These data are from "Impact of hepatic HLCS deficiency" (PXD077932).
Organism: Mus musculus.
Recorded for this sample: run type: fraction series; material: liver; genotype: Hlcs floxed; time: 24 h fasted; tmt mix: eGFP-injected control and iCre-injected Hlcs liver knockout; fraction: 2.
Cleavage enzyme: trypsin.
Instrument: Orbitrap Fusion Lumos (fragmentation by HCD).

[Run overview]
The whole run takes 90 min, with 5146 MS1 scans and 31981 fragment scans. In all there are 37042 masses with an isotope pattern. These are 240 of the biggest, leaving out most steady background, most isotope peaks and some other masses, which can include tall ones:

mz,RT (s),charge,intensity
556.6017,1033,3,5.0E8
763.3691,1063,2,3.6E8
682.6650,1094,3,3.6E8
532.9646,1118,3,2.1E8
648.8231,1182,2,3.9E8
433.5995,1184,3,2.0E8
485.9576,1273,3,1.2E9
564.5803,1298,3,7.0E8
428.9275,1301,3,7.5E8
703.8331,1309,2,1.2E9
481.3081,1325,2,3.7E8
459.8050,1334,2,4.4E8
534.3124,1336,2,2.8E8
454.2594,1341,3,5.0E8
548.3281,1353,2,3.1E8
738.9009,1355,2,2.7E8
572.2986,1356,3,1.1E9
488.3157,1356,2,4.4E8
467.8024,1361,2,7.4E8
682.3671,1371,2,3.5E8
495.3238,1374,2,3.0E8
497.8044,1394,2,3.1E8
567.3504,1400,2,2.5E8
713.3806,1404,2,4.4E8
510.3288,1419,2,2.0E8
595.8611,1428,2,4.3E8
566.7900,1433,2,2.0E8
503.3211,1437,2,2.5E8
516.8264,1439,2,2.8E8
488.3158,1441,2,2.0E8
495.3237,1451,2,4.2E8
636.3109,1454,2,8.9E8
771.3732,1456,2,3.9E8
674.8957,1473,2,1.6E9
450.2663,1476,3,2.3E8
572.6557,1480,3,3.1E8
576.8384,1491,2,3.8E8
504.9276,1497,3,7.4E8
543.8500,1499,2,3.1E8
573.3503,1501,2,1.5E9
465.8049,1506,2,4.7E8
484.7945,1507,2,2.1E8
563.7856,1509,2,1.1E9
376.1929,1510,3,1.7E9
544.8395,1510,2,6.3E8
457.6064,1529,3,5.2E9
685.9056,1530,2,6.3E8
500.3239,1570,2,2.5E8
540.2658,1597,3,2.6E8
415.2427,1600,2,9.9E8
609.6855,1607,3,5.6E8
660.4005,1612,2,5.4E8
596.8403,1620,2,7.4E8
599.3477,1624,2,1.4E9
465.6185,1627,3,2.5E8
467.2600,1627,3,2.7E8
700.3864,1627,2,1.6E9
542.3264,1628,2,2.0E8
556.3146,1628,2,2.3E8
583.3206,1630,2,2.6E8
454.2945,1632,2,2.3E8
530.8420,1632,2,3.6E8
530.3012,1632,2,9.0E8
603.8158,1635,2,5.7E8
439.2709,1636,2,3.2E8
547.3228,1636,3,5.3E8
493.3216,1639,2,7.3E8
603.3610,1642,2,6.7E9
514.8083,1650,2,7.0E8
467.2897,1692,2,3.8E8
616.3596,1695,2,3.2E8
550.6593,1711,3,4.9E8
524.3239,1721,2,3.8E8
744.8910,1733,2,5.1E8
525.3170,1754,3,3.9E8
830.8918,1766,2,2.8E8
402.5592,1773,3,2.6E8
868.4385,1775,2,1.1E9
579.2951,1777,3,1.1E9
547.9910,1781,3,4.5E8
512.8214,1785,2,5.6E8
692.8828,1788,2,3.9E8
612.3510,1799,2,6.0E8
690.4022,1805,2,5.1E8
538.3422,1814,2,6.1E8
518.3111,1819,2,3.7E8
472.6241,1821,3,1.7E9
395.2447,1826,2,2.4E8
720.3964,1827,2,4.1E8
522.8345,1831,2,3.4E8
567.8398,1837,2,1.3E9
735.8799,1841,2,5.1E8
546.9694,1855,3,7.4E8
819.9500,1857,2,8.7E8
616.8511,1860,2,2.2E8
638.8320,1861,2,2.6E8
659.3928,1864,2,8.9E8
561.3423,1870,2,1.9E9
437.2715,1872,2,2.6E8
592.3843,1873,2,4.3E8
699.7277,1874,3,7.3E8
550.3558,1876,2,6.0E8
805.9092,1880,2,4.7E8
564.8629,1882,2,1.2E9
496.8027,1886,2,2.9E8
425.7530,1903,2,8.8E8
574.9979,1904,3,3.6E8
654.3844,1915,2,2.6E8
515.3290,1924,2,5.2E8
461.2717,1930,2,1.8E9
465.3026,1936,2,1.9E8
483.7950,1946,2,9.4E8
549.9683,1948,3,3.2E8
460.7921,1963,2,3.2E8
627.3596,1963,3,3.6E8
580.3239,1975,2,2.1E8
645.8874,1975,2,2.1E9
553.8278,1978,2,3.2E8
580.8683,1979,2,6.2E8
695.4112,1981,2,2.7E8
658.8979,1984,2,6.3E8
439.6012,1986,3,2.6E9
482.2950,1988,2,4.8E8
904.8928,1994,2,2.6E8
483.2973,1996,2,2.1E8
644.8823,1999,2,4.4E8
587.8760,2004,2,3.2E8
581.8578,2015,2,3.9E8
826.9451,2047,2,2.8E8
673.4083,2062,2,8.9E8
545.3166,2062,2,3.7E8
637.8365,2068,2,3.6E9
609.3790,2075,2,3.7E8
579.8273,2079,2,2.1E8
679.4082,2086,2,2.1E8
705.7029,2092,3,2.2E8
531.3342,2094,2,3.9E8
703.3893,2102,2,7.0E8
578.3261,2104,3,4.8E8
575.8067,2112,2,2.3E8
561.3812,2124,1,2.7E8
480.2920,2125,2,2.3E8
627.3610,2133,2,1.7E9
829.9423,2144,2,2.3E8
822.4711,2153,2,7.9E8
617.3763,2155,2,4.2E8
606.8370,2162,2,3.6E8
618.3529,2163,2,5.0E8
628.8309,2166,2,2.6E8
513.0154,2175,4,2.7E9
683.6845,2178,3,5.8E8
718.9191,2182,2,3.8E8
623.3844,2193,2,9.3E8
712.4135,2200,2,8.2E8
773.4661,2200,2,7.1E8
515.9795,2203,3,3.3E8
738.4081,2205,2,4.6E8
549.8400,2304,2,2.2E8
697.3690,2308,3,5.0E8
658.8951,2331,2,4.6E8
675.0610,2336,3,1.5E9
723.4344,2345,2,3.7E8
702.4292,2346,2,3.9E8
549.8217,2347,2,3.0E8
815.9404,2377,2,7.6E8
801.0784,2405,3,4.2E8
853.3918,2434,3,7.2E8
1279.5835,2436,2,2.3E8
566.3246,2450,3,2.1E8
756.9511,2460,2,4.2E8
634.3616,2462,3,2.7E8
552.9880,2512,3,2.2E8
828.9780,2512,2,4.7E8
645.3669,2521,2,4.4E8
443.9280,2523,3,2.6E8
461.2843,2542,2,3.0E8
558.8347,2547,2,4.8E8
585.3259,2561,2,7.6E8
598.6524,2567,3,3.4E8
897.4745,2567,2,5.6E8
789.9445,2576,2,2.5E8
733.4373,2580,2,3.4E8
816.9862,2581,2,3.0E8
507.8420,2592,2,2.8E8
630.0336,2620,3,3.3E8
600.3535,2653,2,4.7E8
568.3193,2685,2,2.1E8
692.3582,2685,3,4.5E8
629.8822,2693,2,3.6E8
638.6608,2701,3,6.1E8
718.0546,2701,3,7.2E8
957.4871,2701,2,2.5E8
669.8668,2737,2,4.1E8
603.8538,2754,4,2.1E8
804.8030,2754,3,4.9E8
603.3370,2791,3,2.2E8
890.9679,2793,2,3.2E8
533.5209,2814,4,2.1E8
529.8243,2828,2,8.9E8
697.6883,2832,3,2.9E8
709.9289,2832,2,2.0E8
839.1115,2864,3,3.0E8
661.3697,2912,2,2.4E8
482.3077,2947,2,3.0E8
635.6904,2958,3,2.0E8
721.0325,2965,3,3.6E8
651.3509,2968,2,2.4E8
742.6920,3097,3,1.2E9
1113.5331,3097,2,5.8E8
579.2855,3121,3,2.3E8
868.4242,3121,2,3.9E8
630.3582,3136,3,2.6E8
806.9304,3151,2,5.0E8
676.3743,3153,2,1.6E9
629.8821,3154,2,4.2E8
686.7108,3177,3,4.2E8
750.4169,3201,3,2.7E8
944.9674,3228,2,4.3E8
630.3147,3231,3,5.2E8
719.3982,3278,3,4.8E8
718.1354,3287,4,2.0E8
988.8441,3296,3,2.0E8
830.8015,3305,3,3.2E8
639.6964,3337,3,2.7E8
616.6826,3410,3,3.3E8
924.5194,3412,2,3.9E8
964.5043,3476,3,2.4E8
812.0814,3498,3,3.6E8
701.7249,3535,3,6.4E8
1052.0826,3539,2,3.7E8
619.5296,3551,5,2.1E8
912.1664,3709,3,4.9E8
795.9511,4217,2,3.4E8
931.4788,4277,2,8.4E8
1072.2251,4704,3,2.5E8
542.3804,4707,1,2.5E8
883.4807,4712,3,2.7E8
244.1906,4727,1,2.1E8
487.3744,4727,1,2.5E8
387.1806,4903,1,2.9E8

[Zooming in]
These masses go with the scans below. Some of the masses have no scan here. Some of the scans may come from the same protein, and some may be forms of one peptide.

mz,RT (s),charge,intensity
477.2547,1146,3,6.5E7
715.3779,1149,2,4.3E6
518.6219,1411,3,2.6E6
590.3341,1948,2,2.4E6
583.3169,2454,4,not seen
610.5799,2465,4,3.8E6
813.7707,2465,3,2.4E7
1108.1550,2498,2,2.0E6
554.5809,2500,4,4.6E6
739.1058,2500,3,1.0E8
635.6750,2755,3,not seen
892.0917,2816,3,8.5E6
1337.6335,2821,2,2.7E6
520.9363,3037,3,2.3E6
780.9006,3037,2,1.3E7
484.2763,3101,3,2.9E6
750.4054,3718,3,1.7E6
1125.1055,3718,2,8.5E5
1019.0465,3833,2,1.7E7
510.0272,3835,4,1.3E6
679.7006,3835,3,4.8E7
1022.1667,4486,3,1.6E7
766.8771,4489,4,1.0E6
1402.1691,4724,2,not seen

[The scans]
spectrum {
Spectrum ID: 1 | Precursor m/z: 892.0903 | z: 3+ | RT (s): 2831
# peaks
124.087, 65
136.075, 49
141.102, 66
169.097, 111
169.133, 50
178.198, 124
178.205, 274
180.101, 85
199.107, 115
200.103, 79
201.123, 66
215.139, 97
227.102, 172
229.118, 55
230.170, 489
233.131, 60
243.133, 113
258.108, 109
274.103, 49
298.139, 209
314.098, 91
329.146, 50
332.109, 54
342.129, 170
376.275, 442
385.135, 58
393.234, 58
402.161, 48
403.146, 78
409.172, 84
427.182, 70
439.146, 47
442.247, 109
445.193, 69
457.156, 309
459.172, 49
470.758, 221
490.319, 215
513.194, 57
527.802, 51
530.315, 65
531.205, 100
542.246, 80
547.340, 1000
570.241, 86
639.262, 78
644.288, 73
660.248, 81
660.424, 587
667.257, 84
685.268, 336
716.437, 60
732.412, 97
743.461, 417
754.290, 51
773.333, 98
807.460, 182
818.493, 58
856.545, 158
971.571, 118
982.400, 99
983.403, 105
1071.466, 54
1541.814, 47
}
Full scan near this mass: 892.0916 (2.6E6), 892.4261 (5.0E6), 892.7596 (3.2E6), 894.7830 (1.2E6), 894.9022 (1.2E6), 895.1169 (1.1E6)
Call: IESDAQEPAEPEDDLDIM[Oxidation]LGNK[TMT6plex] - 90%
Protein: Eukaryotic translation initiation factor 2 subunit 2 (Eif2s2, Q99L45)
Labelled peaks: a2 215.139, cleaved tag 230.170, b2 243.133, internal-SDA 274.103, internal-EPA 298.139, internal-ESD-H2O 314.098, internal-AQE 329.146, internal-ESD 332.109, internal-PED 342.129, y1 376.275, internal-SDAQ 402.161, internal-ESDA 403.146, b4-H2O 427.182, b4 445.193, internal-PEDD 457.156, internal-DDLD 459.172, y2 490.319, y3-NH3 530.315, y3 547.340, internal-PEDDL 570.241, internal-PAEPED 639.262, b6 644.288, y4 660.424, internal-PEDDLD 685.268, y5-CH4SO 743.461, b7 773.333, y5 807.460, y6-CH4SO 856.545, y7-CH4SO 971.571

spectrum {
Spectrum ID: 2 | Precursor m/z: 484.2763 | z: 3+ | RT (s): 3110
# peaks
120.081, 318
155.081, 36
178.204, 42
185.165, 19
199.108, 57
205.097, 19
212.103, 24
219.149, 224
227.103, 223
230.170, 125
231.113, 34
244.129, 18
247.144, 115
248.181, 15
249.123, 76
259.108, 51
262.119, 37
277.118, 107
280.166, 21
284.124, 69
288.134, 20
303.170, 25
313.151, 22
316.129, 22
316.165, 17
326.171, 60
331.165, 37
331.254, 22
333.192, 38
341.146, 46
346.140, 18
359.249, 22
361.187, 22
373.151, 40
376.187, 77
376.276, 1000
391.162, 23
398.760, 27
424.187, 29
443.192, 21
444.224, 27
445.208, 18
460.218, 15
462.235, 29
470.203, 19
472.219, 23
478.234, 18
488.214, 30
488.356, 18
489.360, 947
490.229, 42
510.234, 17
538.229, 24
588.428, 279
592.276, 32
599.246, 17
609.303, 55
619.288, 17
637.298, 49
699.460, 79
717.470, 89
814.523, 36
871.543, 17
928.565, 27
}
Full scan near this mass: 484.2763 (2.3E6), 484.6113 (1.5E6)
Call: VFEFGGPEVLK[TMT6plex] - 99%
Protein: Quinone oxidoreductase (Cryz, P47199)
Labelled peaks: immonium F 120.081, internal-GP 155.081, internal-PE-CO 199.108, internal-FG 205.097, internal-GGP 212.103, a2 219.149, internal-PE 227.103, cleaved tag 230.170, b2 247.144, internal-FE-CO 249.123, internal-FE-H2O 259.108, internal-FGG 262.119, internal-FE 277.118, internal-GPE 284.124, internal-PEV 326.171, internal-GGPE 341.146, y1-NH3 359.249, b3 376.187, y1 376.276, internal-EFGG 391.162, y5-H2O^2 398.760, internal-FEF 424.187, y2 489.360, y3 588.428, a6 609.303, b6-H2O 619.288, b6 637.298, y4-H2O 699.460, y4 717.470, y5 814.523, y6 871.543, y7 928.565

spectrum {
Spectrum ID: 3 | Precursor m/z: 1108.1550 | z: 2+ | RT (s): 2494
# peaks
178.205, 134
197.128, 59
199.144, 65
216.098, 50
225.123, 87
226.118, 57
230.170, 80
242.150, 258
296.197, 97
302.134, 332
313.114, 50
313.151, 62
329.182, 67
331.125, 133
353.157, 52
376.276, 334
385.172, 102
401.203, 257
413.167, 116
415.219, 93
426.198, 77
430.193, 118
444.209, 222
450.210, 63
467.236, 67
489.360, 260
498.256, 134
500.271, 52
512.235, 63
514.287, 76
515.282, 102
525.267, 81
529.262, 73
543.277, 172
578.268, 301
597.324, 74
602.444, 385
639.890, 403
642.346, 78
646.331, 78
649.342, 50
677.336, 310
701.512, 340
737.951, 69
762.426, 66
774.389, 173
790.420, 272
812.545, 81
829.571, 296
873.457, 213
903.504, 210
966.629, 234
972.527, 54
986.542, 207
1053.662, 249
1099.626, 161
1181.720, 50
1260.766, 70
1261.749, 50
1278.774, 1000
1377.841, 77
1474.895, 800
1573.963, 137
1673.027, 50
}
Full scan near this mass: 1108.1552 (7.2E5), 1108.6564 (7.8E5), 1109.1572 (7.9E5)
Call: LQSDVVVPVPQSHQVLIK[TMT6plex] - 99%
Protein: Quinone oxidoreductase (Cryz, P47199)
Labelled peaks: internal-VP 197.128, internal-VV 199.144, internal-QS 216.098, b2-NH3 225.123, internal-PQ 226.118, cleaved tag 230.170, b2 242.150, internal-VVP 296.197, internal-SDV 302.134, internal-QSD-H2O 313.114, internal-PQS 313.151, b3 329.182, internal-QSD 331.125, internal-QSH 353.157, y1 376.276, internal-SDVV 401.203, b4-H2O 426.198, internal-QSDV 430.193, b4 444.209, internal-PQSH 450.210, y2 489.360, a5 515.282, b5-H2O 525.267, b5 543.277, internal-PQSHQ 578.268, y3 602.444, y9^2 639.890, b6 642.346, internal-PVPQSH 646.331, internal-PQSHQV 677.336, y4 701.512, y11^2 737.951, y5-NH3 812.545, y5 829.571, y6 966.629, y7 1053.662, y8 1181.720, y9-H2O 1260.766, y9-NH3 1261.749, y9 1278.774, y10 1377.841, y11 1474.895, y12 1573.963, y13 1673.027

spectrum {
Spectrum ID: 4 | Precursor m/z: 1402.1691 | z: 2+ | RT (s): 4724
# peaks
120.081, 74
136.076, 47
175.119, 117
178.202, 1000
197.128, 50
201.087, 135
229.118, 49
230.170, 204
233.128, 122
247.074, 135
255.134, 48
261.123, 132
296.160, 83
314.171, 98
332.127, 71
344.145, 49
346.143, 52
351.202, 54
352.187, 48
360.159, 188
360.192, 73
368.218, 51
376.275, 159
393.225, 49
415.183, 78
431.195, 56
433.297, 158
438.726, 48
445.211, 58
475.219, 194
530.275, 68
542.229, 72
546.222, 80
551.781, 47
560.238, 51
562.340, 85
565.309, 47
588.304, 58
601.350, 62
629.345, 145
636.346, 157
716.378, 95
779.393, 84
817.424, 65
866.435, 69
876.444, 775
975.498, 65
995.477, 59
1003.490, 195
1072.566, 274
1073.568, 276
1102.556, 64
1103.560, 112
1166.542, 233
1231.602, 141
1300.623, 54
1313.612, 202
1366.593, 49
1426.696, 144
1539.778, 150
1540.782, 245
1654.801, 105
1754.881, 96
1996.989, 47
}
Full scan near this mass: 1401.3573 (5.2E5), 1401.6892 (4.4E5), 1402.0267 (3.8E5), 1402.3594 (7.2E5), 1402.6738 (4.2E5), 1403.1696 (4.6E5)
Call: EALMDVMPYVDILFGNETEAATFAR - 99%
Protein: Adenosine kinase (Adk, P55264)
Labelled peaks: immonium F 120.081, immonium Y 136.076, y1 175.119, b2 201.087, b3-H2O 296.160, b3 314.171, internal-MDV 346.143, internal-LMD 360.159, internal-PYV 360.192, y3 393.225, internal-ALMD 431.195, b4 445.211, internal-PYVD 475.219, b5-H2O 542.229, b5 560.238, y5 565.309, internal-PYVDI 588.304, y6 636.346, y8 866.435, y9 995.477, y11 1166.542, y12 1313.612, y13 1426.696, y14 1539.778, y14 iso1 1540.782, y15 1654.801

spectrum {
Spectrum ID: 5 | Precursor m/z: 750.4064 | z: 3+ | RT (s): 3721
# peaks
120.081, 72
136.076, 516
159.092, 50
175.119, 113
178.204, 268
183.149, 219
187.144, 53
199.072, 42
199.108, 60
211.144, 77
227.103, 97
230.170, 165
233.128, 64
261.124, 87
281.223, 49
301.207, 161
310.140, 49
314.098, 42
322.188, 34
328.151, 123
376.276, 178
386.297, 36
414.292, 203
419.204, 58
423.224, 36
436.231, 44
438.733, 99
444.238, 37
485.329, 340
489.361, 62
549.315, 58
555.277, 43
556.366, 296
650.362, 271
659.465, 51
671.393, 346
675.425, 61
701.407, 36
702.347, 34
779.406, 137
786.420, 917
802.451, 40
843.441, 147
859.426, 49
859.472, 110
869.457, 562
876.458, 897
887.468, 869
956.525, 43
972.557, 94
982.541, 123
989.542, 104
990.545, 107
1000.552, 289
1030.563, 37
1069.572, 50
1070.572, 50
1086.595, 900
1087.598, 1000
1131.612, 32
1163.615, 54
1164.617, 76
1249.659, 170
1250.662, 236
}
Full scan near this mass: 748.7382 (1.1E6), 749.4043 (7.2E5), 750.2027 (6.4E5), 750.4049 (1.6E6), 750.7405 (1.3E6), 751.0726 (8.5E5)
Call: [TMT6plex]-ALAADDTIYPLPETLNFR - 99%
Protein: Quinone oxidoreductase (Cryz, P47199)
Labelled peaks: immonium F 120.081, immonium Y 136.076, y1 175.119, internal-PL-CO 183.149, internal-PE-CO 199.108, internal-PL 211.144, internal-PE 227.103, cleaved tag 230.170, internal-YP-CO 233.128, internal-YP 261.124, b1 301.207, internal-PET-H2O 310.140, y2 322.188, internal-PET 328.151, a2 386.297, b2 414.292, y3-NH3 419.204, y3 436.231, y7^2 438.733, b3 485.329, y4 549.315, internal-PETLN 555.277, b4 556.366, y5 650.362, b5 671.393, internal-PETLNF 702.347, y6 779.406, b6 786.420, y7-NH3 859.426, a7 859.472, b7-H2O 869.457, y7 876.458, b7 887.468, a8 972.557, b8-H2O 982.541, y8 989.542, y8 iso1 990.545, b8 1000.552, y9-NH3 1069.572, y9-NH3 iso1 1070.572, y9 1086.595, y9 iso1 1087.598, b9 1163.615, b9 iso1 1164.617, y10 1249.659, y10 iso1 1250.662

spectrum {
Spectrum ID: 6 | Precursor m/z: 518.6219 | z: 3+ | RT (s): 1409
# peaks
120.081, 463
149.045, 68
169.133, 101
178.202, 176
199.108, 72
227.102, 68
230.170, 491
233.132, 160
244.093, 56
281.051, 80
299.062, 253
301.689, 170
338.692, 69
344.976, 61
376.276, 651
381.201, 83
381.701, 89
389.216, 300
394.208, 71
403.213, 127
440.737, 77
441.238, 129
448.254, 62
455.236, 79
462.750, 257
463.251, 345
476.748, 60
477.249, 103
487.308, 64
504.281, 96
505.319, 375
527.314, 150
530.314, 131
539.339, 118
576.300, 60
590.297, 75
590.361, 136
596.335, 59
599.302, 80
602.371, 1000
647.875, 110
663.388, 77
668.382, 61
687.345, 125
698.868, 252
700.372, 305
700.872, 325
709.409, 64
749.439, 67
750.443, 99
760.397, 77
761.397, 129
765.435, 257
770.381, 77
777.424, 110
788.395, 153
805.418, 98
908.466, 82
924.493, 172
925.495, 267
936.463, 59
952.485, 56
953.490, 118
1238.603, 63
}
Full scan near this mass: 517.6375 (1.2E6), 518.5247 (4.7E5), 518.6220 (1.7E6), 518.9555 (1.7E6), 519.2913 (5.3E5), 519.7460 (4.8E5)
Call: [TMT6plex]-RTGC[Carbamidomethyl]TFPEK[TMT6plex] - 98%
Protein: Adenosine kinase (Adk, P55264)
Labelled peaks: immonium F 120.081, cleaved tag 230.170, y3^2 301.689, y1 376.276, b5-H2O^2 394.208, b5^2 403.213, b6^2 476.748, y2-H2O 487.308, y2 505.319, b3-NH3 527.314, y3 602.371, b4-NH3 687.345, y4 749.439, prec^2 777.424, b5-NH3 788.395, b5 805.418, a6 924.493, b6 952.485

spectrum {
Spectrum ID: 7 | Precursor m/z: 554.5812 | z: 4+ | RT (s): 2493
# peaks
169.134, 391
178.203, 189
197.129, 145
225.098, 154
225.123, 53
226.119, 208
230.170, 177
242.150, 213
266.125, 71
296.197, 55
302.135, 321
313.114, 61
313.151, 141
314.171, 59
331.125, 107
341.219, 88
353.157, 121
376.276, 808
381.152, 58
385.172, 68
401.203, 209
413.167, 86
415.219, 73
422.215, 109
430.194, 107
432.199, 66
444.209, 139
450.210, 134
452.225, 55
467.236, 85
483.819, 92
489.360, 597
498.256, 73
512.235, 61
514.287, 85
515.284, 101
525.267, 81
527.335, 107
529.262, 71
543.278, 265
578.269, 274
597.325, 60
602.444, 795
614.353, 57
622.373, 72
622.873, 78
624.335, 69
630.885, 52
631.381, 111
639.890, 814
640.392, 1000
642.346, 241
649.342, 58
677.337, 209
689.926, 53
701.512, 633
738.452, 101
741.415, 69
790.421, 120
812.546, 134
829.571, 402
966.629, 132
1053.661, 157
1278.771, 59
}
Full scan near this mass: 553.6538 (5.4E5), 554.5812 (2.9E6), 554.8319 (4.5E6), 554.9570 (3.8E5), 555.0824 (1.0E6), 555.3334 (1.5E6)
The same neutral mass as scan 3, in a different charge state and at about the same time. The peaks in common include that scan's y2, y3, y4, y5, y6, y7, y9 and y9^2.
Call: LQSDVVVPVPQSHQVLIK[TMT6plex] - 99%
Protein: Quinone oxidoreductase (Cryz, P47199)
Labelled peaks: internal-VP-CO 169.134, internal-VP 197.129, internal-SH 225.098, b2-NH3 225.123, internal-PQ 226.119, cleaved tag 230.170, b2 242.150, internal-HQ 266.125, internal-VVP 296.197, internal-SDV 302.135, internal-QSD-H2O 313.114, internal-PQS 313.151, internal-DVV 314.171, internal-QSD 331.125, internal-QVL 341.219, internal-QSH 353.157, y1 376.276, internal-SDVV 401.203, internal-QSDV 430.194, b4 444.209, internal-PQSH 450.210, internal-SHQV 452.225, y6^2 483.819, y2 489.360, a5 515.284, b5-H2O 525.267, y7^2 527.335, b5 543.278, internal-PQSHQ 578.269, y3 602.444, a6 614.353, b6-H2O 624.335, y9-H2O^2 630.885, y9-NH3^2 631.381, y9^2 639.890, y9^2 iso1 640.392, b6 642.346, internal-PQSHQV 677.337, y4 701.512, b7 741.415, y5-NH3 812.546, y5 829.571, y6 966.629, y7 1053.661, y9 1278.771

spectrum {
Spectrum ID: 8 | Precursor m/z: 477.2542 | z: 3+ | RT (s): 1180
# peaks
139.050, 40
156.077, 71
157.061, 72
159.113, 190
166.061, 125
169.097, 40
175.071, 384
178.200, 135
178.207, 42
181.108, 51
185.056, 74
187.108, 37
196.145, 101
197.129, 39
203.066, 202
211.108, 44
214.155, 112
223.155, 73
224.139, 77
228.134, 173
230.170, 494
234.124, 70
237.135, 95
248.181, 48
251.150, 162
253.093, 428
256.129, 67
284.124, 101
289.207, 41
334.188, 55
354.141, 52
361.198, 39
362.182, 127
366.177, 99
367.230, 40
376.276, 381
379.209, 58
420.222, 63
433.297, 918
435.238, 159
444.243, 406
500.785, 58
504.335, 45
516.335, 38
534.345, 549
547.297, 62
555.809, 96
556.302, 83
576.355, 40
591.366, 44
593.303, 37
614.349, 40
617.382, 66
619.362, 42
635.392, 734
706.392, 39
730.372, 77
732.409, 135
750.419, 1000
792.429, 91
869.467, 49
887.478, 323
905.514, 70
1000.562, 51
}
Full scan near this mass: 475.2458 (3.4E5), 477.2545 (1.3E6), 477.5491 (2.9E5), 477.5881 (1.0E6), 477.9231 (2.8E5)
Call: DSVQIHDTTGK[TMT6plex] - 99%
Protein: Fibrinogen gamma chain (Fgg, Q8VCM7)
Labelled peaks: internal-SV-CO 159.113, internal-SV-H2O 169.097, a2 175.071, b2-H2O 185.056, internal-SV 187.108, b2 203.066, internal-IH-CO 223.155, internal-VQ 228.134, cleaved tag 230.170, internal-IH 251.150, internal-HD 253.093, b3-H2O 284.124, internal-HDT 354.141, internal-IHD 366.177, y1 376.276, internal-QIH 379.209, y2 433.297, y6-H2O^2 435.238, y6^2 444.243, y7^2 500.785, y3-H2O 516.335, y3 534.345, y8-H2O^2 555.809, y8-NH3^2 556.302, y9^2 614.349, y4-H2O 617.382, y4 635.392, y5-H2O 732.409, y5 750.419, y6-H2O 869.467, y6 887.478, y7 1000.562

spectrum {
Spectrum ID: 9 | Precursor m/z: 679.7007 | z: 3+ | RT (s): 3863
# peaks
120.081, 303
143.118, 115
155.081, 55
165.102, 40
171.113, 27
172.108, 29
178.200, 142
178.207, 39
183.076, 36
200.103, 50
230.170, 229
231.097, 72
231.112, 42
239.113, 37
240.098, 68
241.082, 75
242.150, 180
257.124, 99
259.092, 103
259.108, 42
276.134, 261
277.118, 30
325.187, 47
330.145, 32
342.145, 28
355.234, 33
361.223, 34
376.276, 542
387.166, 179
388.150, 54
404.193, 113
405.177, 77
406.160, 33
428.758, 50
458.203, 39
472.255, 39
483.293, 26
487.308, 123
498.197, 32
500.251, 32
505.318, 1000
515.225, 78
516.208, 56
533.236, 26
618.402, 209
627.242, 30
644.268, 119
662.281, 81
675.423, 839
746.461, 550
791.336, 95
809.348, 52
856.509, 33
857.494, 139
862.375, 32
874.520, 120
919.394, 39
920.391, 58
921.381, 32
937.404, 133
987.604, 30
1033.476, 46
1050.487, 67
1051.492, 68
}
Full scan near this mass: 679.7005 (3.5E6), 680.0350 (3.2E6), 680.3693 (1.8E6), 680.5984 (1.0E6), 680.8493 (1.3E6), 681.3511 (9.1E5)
Call: EEFQQFAGLLQAGIEK[TMT6plex] - 99%
Protein: Quinone oxidoreductase (Cryz, P47199)
Labelled peaks: immonium F 120.081, internal-GL-CO 143.118, internal-GL 171.113, internal-QA-CO 172.108, internal-QA 200.103, cleaved tag 230.170, a2 231.097, b2-H2O 241.082, internal-LQ 242.150, internal-QQ 257.124, b2 259.092, internal-EF-H2O 259.108, internal-FQ 276.134, internal-EF 277.118, internal-LLQ 355.234, y1 376.276, internal-EFQ-H2O 387.166, b3-H2O 388.150, internal-FQQ 404.193, internal-EFQ 405.177, b3 406.160, y6-H2O^2 428.758, y2-H2O 487.308, y2 505.318, b4-H2O 516.208, internal-EFQQ 533.236, y3 618.402, b5-H2O 644.268, b5 662.281, y4 675.423, y5 746.461, b6-H2O 791.336, b6 809.348, y6-H2O 856.509, y6-NH3 857.494, b7-H2O 862.375, y6 874.520, b8-H2O 919.394, b8 937.404, y7 987.604, b9 1050.487, b9 iso1 1051.492

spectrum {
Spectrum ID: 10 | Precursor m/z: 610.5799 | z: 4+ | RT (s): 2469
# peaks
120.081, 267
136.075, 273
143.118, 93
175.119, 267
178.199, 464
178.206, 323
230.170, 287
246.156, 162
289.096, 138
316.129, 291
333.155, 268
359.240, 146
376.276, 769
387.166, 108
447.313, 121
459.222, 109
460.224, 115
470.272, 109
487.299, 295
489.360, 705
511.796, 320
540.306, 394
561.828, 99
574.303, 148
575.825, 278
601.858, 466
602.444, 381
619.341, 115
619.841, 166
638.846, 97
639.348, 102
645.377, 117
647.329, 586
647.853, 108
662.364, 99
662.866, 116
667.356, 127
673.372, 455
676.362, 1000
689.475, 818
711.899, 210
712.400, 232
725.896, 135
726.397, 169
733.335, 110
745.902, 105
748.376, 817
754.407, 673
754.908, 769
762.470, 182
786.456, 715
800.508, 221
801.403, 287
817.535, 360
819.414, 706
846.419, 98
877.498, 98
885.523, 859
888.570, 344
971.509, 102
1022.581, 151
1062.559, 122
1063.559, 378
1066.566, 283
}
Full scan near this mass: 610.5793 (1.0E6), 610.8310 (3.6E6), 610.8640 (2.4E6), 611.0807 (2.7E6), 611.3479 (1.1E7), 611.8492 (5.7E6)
Call: [TMT6plex]-AGESVLVHGASGGVGLATC[Carbamidomethyl]QIAR - 99%
Protein: Quinone oxidoreductase (Cryz, P47199)
Labelled peaks: y1 175.119, cleaved tag 230.170, y2 246.156, internal-C[Carbamidomethyl]Q 289.096, y3 359.240, y4-NH3 470.272, y4 487.299, b8^2 511.796, b9^2 540.306, b4 574.303, b10^2 575.825, b11^2 619.341, b11^2 iso1 619.841, b12-H2O^2 638.846, b12-H2O^2 iso1 639.348, a5 645.377, y5 647.329, b12^2 647.853, b13-H2O^2 667.356, b5 673.372, b13^2 676.362, b14^2 725.896, b14^2 iso1 726.397, y6 748.376, b15^2 754.407, b15^2 iso1 754.908, b6 786.456, y7-H2O 801.403, y7 819.414, b7 885.523, y9-H2O 971.509, b8 1022.581

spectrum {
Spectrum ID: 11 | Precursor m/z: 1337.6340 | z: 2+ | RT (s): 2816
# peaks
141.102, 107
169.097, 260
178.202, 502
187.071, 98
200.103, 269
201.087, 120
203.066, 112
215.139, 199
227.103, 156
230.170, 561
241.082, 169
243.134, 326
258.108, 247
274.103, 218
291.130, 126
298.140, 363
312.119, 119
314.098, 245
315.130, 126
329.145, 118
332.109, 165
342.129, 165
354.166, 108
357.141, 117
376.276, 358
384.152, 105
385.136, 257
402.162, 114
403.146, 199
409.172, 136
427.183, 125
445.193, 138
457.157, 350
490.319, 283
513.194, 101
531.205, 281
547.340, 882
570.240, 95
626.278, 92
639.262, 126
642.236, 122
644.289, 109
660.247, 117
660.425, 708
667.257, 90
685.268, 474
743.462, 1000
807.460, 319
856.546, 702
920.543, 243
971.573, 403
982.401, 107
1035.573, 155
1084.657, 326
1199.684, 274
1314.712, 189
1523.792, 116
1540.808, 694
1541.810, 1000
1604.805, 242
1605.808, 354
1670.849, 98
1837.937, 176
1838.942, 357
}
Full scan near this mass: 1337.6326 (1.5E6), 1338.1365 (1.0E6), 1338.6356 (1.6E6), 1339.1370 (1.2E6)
The same neutral mass as scan 1, in a different charge state and at about the same time. The peaks in common include that scan's b2, b4, b6, y1, y2, y3, y4 and y5.
Call: IESDAQEPAEPEDDLDIM[Oxidation]LGNK[TMT6plex] - 99%
Protein: Eukaryotic translation initiation factor 2 subunit 2 (Eif2s2, Q99L45)
Labelled peaks: a2 215.139, cleaved tag 230.170, b2 243.134, internal-SDA 274.103, internal-EPA 298.140, internal-ESD-H2O 314.098, internal-DAQ 315.130, internal-AQE 329.145, internal-ESD 332.109, internal-PED 342.129, y1 376.276, internal-SDAQ 402.162, internal-ESDA 403.146, b4-H2O 427.183, b4 445.193, internal-PEDD 457.157, y2 490.319, y3 547.340, internal-PEDDL 570.240, b6-H2O 626.278, internal-PAEPED 639.262, b6 644.289, y4 660.425, internal-PEDDLD 685.268, y5-CH4SO 743.462, y5 807.460, y6-CH4SO 856.546, y6 920.543, y7-CH4SO 971.573, y7 1035.573, y8-CH4SO 1084.657, y9-CH4SO 1199.684, y10-CH4SO 1314.712, y12-CH4SO 1540.808, y12-CH4SO iso1 1541.810, y12 1604.805, y12 iso1 1605.808, y15-CH4SO 1837.937, y15-CH4SO iso1 1838.942

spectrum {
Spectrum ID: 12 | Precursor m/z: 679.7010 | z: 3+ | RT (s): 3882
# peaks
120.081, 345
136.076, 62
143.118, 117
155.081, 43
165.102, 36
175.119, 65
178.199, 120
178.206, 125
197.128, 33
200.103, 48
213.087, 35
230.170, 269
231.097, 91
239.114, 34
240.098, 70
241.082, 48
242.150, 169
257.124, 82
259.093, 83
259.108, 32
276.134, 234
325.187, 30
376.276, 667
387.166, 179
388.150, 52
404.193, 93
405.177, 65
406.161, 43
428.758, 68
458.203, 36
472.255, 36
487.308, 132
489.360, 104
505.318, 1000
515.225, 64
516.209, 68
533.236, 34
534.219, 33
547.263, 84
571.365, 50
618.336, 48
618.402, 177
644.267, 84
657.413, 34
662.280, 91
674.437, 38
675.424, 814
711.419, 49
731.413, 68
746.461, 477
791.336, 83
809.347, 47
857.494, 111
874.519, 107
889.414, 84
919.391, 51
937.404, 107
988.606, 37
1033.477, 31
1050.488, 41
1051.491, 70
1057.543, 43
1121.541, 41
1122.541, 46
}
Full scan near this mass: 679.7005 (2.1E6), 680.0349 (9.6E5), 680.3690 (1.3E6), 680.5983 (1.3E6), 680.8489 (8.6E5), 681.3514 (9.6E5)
The same precursor as scan 9 and at about the same time. Shared peaks include scan 9's b8, b9, y1, y2, y3, y4, y5 and y6.
Call: EEFQQFAGLLQAGIEK[TMT6plex] - 99%
Protein: Quinone oxidoreductase (Cryz, P47199)
Labelled peaks: immonium F 120.081, internal-QA 200.103, cleaved tag 230.170, a2 231.097, b2-H2O 241.082, internal-LQ 242.150, internal-QQ 257.124, b2 259.093, internal-FQ 276.134, y1 376.276, internal-EFQ-H2O 387.166, b3-H2O 388.150, internal-FQQ 404.193, internal-EFQ 405.177, b3 406.161, y6-H2O^2 428.758, y2-H2O 487.308, y2 505.318, b4-H2O 516.209, internal-EFQQ 533.236, b4 534.219, y3 618.402, b5-H2O 644.267, y4-H2O 657.413, b5 662.280, y4 675.424, y5 746.461, b6-H2O 791.336, b6 809.347, y6-NH3 857.494, y6 874.519, b8-H2O 919.391, b8 937.404, b9 1050.488

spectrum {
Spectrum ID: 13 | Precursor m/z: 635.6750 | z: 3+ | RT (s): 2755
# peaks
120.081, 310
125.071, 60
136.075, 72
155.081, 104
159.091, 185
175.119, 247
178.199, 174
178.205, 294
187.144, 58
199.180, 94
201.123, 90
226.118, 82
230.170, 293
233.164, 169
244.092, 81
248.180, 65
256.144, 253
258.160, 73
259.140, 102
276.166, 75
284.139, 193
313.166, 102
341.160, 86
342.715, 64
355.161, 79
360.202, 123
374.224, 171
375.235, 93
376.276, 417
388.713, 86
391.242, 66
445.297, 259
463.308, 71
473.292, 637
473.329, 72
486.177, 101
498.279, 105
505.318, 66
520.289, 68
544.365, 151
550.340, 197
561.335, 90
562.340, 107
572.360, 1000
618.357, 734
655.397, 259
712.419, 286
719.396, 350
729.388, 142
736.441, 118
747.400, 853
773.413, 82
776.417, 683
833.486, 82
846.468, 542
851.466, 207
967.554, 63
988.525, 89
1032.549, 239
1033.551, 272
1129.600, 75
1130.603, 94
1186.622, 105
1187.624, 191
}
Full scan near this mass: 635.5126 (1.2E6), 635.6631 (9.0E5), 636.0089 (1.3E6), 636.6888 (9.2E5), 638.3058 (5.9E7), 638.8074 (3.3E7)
Call: [TMT6plex]-GSVVM[Oxidation]GPWVEGSVVTR - 99%
Protein: Vitamin K-dependent protein Z (Proz, Q9CQW3)
Labelled peaks: internal-GP 155.081, immonium W 159.091, y1 175.119, internal-VT 201.123, cleaved tag 230.170, internal-PW-CO 256.144, y2-NH3 259.140, y2 276.166, internal-PW 284.139, internal-GPW 341.160, b2 374.224, y3 375.235, a3 445.297, b3 473.292, a4 544.365, y5 561.335, b4 572.360, y6 618.357, b5-CH4SO 655.397, b6-CH4SO 712.419, b5 719.396, y7-H2O 729.388, y7 747.400, b6 776.417, y8 846.468, y9 1032.549, y9 iso1 1033.551, y10 1129.600, y10 iso1 1130.603, y11 1186.622

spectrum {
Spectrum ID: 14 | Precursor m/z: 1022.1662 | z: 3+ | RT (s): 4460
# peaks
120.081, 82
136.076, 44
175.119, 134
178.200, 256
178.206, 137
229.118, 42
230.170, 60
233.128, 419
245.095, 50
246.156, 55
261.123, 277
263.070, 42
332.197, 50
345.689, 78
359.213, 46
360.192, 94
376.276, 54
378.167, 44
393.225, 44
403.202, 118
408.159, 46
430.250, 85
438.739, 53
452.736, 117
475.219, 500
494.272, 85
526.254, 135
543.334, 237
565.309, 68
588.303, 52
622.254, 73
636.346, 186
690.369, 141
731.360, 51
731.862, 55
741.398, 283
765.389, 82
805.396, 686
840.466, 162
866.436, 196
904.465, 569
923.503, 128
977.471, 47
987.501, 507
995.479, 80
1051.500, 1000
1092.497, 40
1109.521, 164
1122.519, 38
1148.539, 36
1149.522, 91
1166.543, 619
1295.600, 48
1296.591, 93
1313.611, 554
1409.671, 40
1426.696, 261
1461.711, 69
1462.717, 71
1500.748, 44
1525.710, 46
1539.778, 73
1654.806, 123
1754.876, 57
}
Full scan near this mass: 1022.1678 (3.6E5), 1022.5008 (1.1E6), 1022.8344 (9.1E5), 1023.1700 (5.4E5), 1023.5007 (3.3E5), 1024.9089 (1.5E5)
Against scan 4, the neutral mass is about 261.15 Da heavier. Shared peaks include scan 4's y6, y8, y9, y11, y12, y13, y14 and y15.
Call: [TMT6plex]-EALM[Oxidation]DVM[Oxidation]PYVDILFGNETEAATFAR - 99%
Protein: Adenosine kinase (Adk, P55264)
Labelled peaks: immonium F 120.081, immonium Y 136.076, y1 175.119, internal-DI 229.118, cleaved tag 230.170, internal-PY-CO 233.128, internal-M[Oxidation]P 245.095, y2 246.156, internal-PY 261.123, internal-M[Oxidation]D 263.070, b1 359.213, internal-PYV 360.192, internal-YVD 378.167, y3 393.225, internal-M[Oxidation]PY 408.159, b2 430.250, internal-LM[Oxidation]DV 475.219, y4 494.272, b3 543.334, y5 565.309, internal-PYVDI 588.303, y6 636.346, b4 690.369, b5-CH4SO 741.398, y7 765.389, b5 805.396, b6-CH4SO 840.466, y8 866.436, b6 904.465, y9-H2O 977.471, b7-CH4SO 987.501, y9 995.479, b7 1051.500, y10-NH3 1092.497, y10 1109.521, y11-NH3 1149.522, y11 1166.543, y12-H2O 1295.600, y12-NH3 1296.591, y12 1313.611, y13-NH3 1409.671, y13 1426.696, b11-CH4SO 1461.711, b11-CH4SO iso1 1462.717, b11 1525.710, y14 1539.778, y15 1654.806

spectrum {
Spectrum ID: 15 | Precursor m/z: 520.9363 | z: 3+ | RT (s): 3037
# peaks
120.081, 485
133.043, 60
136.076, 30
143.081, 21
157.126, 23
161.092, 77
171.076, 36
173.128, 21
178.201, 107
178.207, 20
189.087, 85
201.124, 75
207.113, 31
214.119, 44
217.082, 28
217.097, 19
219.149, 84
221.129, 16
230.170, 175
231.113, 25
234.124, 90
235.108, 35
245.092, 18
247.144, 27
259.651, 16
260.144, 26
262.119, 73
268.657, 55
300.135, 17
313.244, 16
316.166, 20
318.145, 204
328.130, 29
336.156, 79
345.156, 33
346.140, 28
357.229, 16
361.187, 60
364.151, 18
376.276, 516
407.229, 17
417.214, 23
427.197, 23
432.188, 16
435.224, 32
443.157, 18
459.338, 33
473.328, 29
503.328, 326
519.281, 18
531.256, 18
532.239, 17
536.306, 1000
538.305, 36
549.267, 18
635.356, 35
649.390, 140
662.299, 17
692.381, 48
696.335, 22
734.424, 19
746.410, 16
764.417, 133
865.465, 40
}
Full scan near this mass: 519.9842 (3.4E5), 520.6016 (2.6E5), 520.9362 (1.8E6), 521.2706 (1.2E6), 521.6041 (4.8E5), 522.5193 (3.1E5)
Call: TSFVNFTDIC[Carbamidomethyl]K[TMT6plex] - 99%
Protein: Eukaryotic translation initiation factor 2 subunit 2 (Eif2s2, Q99L45)
Labelled peaks: immonium F 120.081, immonium C(cam) 133.043, a2 161.092, b2-H2O 171.076, b2 189.087, internal-SF-CO 207.113, internal-VN 214.119, internal-TD 217.082, internal-SF-H2O 217.097, internal-FV-CO 219.149, cleaved tag 230.170, internal-NF-CO 234.124, internal-SF 235.108, internal-FV 247.144, y2-NH3^2 260.144, internal-NF 262.119, y2^2 268.657, b3-H2O 318.145, b3 336.156, internal-FTD-H2O 346.140, internal-FVN 361.187, internal-FTD 364.151, y1 376.276, a4 407.229, b4-H2O 417.214, b4 435.224, y2-NH3 519.281, b5-H2O 531.256, b5-NH3 532.239, y2 536.306, b5 549.267, y3 649.390, b6 696.335, y4-H2O 746.410, y4 764.417, y5 865.465

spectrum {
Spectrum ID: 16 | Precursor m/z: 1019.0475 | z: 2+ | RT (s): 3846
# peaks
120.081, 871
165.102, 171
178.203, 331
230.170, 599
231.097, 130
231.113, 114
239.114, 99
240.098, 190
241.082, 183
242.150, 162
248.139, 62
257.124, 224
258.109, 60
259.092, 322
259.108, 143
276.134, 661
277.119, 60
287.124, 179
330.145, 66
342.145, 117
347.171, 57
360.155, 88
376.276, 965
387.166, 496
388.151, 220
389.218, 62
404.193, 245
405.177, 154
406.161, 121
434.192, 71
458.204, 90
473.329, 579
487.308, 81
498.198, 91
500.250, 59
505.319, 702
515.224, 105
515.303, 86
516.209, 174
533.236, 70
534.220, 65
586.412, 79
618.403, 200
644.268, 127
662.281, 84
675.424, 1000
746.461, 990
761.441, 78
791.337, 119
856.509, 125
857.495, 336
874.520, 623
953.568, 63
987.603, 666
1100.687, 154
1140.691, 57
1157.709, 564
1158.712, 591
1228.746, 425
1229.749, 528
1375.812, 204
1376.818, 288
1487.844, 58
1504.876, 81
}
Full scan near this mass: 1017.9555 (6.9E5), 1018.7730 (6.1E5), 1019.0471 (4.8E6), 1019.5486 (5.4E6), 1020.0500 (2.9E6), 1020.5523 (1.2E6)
Same neutral mass as scan 9, in a different charge state and at about the same time. Recurring here: scan 9's b5, y1, y2, y3, y4, y5, y6 and y7.
Call: EEFQQFAGLLQAGIEK[TMT6plex] - 99%
Protein: Quinone oxidoreductase (Cryz, P47199)
Labelled peaks: immonium F 120.081, cleaved tag 230.170, a2 231.097, b2-H2O 241.082, internal-LQ 242.150, internal-FQ-CO 248.139, internal-QQ 257.124, b2 259.092, internal-EF-H2O 259.108, internal-FQ 276.134, internal-EF 277.119, internal-QFA 347.171, y1 376.276, internal-EFQ-H2O 387.166, b3-H2O 388.151, internal-FAGL 389.218, internal-FQQ 404.193, internal-EFQ 405.177, b3 406.161, y2-H2O 487.308, y2 505.319, b4-H2O 516.209, internal-EFQQ 533.236, b4 534.220, y3 618.403, b5-H2O 644.268, b5 662.281, y4 675.424, y5 746.461, b6-H2O 791.337, y6-H2O 856.509, y6-NH3 857.495, y6 874.520, y7 987.603, y8 1100.687, y9-NH3 1140.691, y9 1157.709, y9 iso1 1158.712, y10 1228.746, y10 iso1 1229.749, y11 1375.812, y11 iso1 1376.818

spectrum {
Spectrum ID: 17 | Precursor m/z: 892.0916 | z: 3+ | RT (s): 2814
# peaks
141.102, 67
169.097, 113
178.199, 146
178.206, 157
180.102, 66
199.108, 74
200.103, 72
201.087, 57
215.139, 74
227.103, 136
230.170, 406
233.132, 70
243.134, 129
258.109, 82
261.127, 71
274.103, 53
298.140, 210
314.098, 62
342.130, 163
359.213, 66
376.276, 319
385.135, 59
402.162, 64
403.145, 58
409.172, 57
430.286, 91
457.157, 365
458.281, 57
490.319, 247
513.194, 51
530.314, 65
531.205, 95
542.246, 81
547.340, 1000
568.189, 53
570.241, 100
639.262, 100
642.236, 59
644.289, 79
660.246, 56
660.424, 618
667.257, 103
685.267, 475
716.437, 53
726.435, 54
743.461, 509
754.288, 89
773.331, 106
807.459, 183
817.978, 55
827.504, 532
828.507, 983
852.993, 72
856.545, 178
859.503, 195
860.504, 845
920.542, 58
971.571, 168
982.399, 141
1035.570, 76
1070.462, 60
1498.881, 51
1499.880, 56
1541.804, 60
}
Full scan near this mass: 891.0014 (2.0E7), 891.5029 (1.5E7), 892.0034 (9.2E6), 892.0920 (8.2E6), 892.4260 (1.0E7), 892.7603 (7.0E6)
The same neutral mass as scan 11, in a different charge state and at about the same time. Shared peaks include scan 11's b6, y1, y2, y3, y4, y5, y6 and y7.
Call: IESDAQEPAEPEDDLDIM[Oxidation]LGNK[TMT6plex] - 99%
Protein: Eukaryotic translation initiation factor 2 subunit 2 (Eif2s2, Q99L45)
Labelled peaks: a2 215.139, cleaved tag 230.170, b2 243.134, internal-SDA 274.103, internal-EPA 298.140, internal-PED 342.130, y1 376.276, internal-SDAQ 402.162, internal-ESDA 403.145, internal-PEDD 457.157, y2 490.319, y3-NH3 530.314, y3 547.340, internal-PEDDL 570.241, internal-PAEPED 639.262, b6 644.289, y4 660.424, internal-PEDDLD 685.267, y5-CH4SO 743.461, b7 773.331, y5 807.459, y6-CH4SO 856.545, y6 920.542, y7-CH4SO 971.571, y7 1035.570, b10 1070.462

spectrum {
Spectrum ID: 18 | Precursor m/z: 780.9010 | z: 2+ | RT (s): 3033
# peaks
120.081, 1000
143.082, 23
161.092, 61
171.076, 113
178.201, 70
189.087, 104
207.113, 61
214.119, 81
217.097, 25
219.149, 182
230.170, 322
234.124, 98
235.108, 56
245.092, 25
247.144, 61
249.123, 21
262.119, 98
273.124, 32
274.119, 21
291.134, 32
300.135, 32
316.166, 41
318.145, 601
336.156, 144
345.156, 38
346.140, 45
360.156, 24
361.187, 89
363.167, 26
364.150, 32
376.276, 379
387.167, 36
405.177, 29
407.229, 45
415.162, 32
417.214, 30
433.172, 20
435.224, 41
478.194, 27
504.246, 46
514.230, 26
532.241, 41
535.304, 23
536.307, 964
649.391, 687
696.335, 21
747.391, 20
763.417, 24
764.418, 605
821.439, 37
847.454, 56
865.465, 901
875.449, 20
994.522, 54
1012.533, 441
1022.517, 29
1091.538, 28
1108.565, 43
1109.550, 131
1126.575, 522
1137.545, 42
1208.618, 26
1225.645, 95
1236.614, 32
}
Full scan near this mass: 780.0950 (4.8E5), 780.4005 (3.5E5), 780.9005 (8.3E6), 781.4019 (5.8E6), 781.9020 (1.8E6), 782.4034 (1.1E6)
Same neutral mass as scan 15, at another charge and at about the same time. Shared peaks include that scan's b3, b4, b6, y1, y2, y3, y4 and y5.
Call: TSFVNFTDIC[Carbamidomethyl]K[TMT6plex] - 99%
Protein: Eukaryotic translation initiation factor 2 subunit 2 (Eif2s2, Q99L45)
Labelled peaks: immonium F 120.081, a2 161.092, b2-H2O 171.076, b2 189.087, internal-SF-CO 207.113, internal-VN 214.119, internal-SF-H2O 217.097, internal-FV-CO 219.149, cleaved tag 230.170, internal-NF-CO 234.124, internal-SF 235.108, internal-FV 247.144, internal-FT 249.123, internal-NF 262.119, b3-H2O 318.145, b3 336.156, internal-NFT-H2O 345.156, internal-FTD-H2O 346.140, internal-FVN 361.187, internal-NFT 363.167, internal-FTD 364.150, y1 376.276, a4 407.229, b4-H2O 417.214, b4 435.224, internal-NFTD 478.194, b5-NH3 532.241, y2 536.307, y3 649.391, b6 696.335, y4-NH3 747.391, y4 764.418, y5-H2O 847.454, y5 865.465, y6-H2O 994.522, y6 1012.533, y7-H2O 1108.565, y7-NH3 1109.550, y7 1126.575, y8-NH3 1208.618, y8 1225.645

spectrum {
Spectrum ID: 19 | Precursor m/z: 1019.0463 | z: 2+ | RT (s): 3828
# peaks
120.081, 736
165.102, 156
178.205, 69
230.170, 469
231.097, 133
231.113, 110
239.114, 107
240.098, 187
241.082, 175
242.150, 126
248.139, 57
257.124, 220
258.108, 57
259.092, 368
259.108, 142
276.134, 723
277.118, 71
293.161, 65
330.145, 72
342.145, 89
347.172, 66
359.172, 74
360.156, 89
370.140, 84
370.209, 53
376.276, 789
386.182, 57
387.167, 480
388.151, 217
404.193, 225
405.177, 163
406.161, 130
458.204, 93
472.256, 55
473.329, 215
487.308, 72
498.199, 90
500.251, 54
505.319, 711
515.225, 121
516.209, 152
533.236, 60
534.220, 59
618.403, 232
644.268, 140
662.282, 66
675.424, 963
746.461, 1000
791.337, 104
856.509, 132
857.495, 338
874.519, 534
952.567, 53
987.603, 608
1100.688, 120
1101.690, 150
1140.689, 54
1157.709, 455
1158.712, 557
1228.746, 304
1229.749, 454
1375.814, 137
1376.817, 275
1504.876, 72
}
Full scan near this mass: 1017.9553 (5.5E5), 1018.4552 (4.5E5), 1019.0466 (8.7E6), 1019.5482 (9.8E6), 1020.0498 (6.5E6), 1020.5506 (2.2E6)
The same neutral mass as scan 9, at another charge. Recurring here: that scan's b5, y1, y2, y3, y4, y5, y6 and y7.
Call: EEFQQFAGLLQAGIEK[TMT6plex] - 99%
Protein: Quinone oxidoreductase (Cryz, P47199)
Labelled peaks: immonium F 120.081, cleaved tag 230.170, a2 231.097, b2-H2O 241.082, internal-LQ 242.150, internal-FQ-CO 248.139, internal-QQ 257.124, b2 259.092, internal-EF-H2O 259.108, internal-FQ 276.134, internal-EF 277.118, internal-QFA 347.172, internal-LQAG 370.209, y1 376.276, internal-EFQ-H2O 387.167, b3-H2O 388.151, internal-FQQ 404.193, internal-EFQ 405.177, b3 406.161, y2-H2O 487.308, y2 505.319, b4-H2O 516.209, internal-EFQQ 533.236, b4 534.220, y3 618.403, b5-H2O 644.268, b5 662.282, y4 675.424, y5 746.461, b6-H2O 791.337, y6-H2O 856.509, y6-NH3 857.495, y6 874.519, y7 987.603, y8 1100.688, y8 iso1 1101.690, y9-NH3 1140.689, y9 1157.709, y9 iso1 1158.712, y10 1228.746, y10 iso1 1229.749, y11 1375.814

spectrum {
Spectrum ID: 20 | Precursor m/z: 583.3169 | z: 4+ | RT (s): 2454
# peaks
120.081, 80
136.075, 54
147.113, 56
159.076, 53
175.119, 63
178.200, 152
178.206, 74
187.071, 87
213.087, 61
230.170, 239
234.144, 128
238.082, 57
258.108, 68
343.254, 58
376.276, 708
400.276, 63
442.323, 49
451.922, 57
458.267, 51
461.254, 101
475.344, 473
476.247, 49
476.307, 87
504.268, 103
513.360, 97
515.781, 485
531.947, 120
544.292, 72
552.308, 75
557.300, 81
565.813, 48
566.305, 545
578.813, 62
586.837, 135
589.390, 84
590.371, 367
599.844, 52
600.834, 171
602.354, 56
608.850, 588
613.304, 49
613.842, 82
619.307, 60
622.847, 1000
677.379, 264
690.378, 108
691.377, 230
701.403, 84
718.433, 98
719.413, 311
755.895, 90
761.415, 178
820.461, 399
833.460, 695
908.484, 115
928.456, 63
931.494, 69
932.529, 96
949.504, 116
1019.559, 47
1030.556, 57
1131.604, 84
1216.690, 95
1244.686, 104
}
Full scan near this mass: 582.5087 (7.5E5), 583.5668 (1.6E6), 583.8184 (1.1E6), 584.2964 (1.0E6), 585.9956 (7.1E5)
Call: [TMT6plex]-LGLMRDDTLHETEDVK[TMT6plex] - 99%
Protein: Cytochrome b-c1 complex subunit 7 (Uqcrb, Q9D855)
Labelled peaks: cleaved tag 230.170, b1 343.254, y1 376.276, b2 400.276, b6^2 458.267, b10^3 461.254, y2 475.344, b11^3 504.268, b3 513.360, b7^2 515.781, b8-H2O^2 557.300, b8^2 566.305, prec-H2O^4 578.813, y3 590.371, b9-H2O^2 613.842, b14^3 619.307, b9^2 622.847, b10^2 691.377, y4-H2O 701.403, y4 719.413, b11^2 755.895, y5 820.461, b14^2 928.456, y6-H2O 931.494, y6 949.504, b7 1030.556, b8 1131.604, a9 1216.690, b9 1244.686

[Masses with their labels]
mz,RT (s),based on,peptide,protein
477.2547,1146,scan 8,DSVQIHDTTGK[TMT6plex],Fgg
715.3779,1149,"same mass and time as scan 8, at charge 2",DSVQIHDTTGK[TMT6plex],Fgg
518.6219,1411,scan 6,[TMT6plex]-RTGC[Carbamidomethyl]TFPEK[TMT6plex],Adk
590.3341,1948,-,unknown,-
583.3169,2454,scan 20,[TMT6plex]-LGLMRDDTLHETEDVK[TMT6plex],Uqcrb
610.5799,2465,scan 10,[TMT6plex]-AGESVLVHGASGGVGLATC[Carbamidomethyl]QIAR,Cryz
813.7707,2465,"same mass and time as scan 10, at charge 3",[TMT6plex]-AGESVLVHGASGGVGLATC[Carbamidomethyl]QIAR,Cryz
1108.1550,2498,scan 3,LQSDVVVPVPQSHQVLIK[TMT6plex],Cryz
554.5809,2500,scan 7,LQSDVVVPVPQSHQVLIK[TMT6plex],Cryz
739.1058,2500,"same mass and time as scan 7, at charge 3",LQSDVVVPVPQSHQVLIK[TMT6plex],Cryz
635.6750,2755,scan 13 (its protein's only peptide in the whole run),[TMT6plex]-GSVVM[Oxidation]GPWVEGSVVTR,Proz (rests on one peptide)
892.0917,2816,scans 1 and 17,IESDAQEPAEPEDDLDIM[Oxidation]LGNK[TMT6plex],Eif2s2
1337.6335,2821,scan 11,IESDAQEPAEPEDDLDIM[Oxidation]LGNK[TMT6plex],Eif2s2
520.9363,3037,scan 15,TSFVNFTDIC[Carbamidomethyl]K[TMT6plex],Eif2s2
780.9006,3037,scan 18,TSFVNFTDIC[Carbamidomethyl]K[TMT6plex],Eif2s2
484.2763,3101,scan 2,VFEFGGPEVLK[TMT6plex],Cryz
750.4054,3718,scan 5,[TMT6plex]-ALAADDTIYPLPETLNFR,Cryz
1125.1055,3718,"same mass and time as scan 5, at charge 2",[TMT6plex]-ALAADDTIYPLPETLNFR,Cryz
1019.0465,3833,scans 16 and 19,EEFQQFAGLLQAGIEK[TMT6plex],Cryz
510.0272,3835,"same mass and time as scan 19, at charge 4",EEFQQFAGLLQAGIEK[TMT6plex],Cryz
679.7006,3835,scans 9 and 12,EEFQQFAGLLQAGIEK[TMT6plex],Cryz
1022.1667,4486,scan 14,[TMT6plex]-EALM[Oxidation]DVM[Oxidation]PYVDILFGNETEAATFAR,Adk
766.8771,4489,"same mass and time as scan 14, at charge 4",[TMT6plex]-EALM[Oxidation]DVM[Oxidation]PYVDILFGNETEAATFAR,Adk
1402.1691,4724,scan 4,EALMDVMPYVDILFGNETEAATFAR,Adk

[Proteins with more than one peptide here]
- Scans 1, 11, 15, 17 and 18: 2 peptides of Eukaryotic translation initiation factor 2 subunit 2 (Eif2s2, Q99L45). These scans cover residues 103-124 and 215-225 of its 331 residues.
- Scans 2, 3, 5, 7, 9, 10, 12, 16 and 19: 5 peptides of Quinone oxidoreductase (Cryz, P47199). These scans cover residues 13-41, 107-124, 148-170 and 279-294 of its 331 residues.
- Scans 4, 6 and 14: 2 peptides of Adenosine kinase (Adk, P55264). These scans cover residues 224-248 and 349-357 of its 361 residues.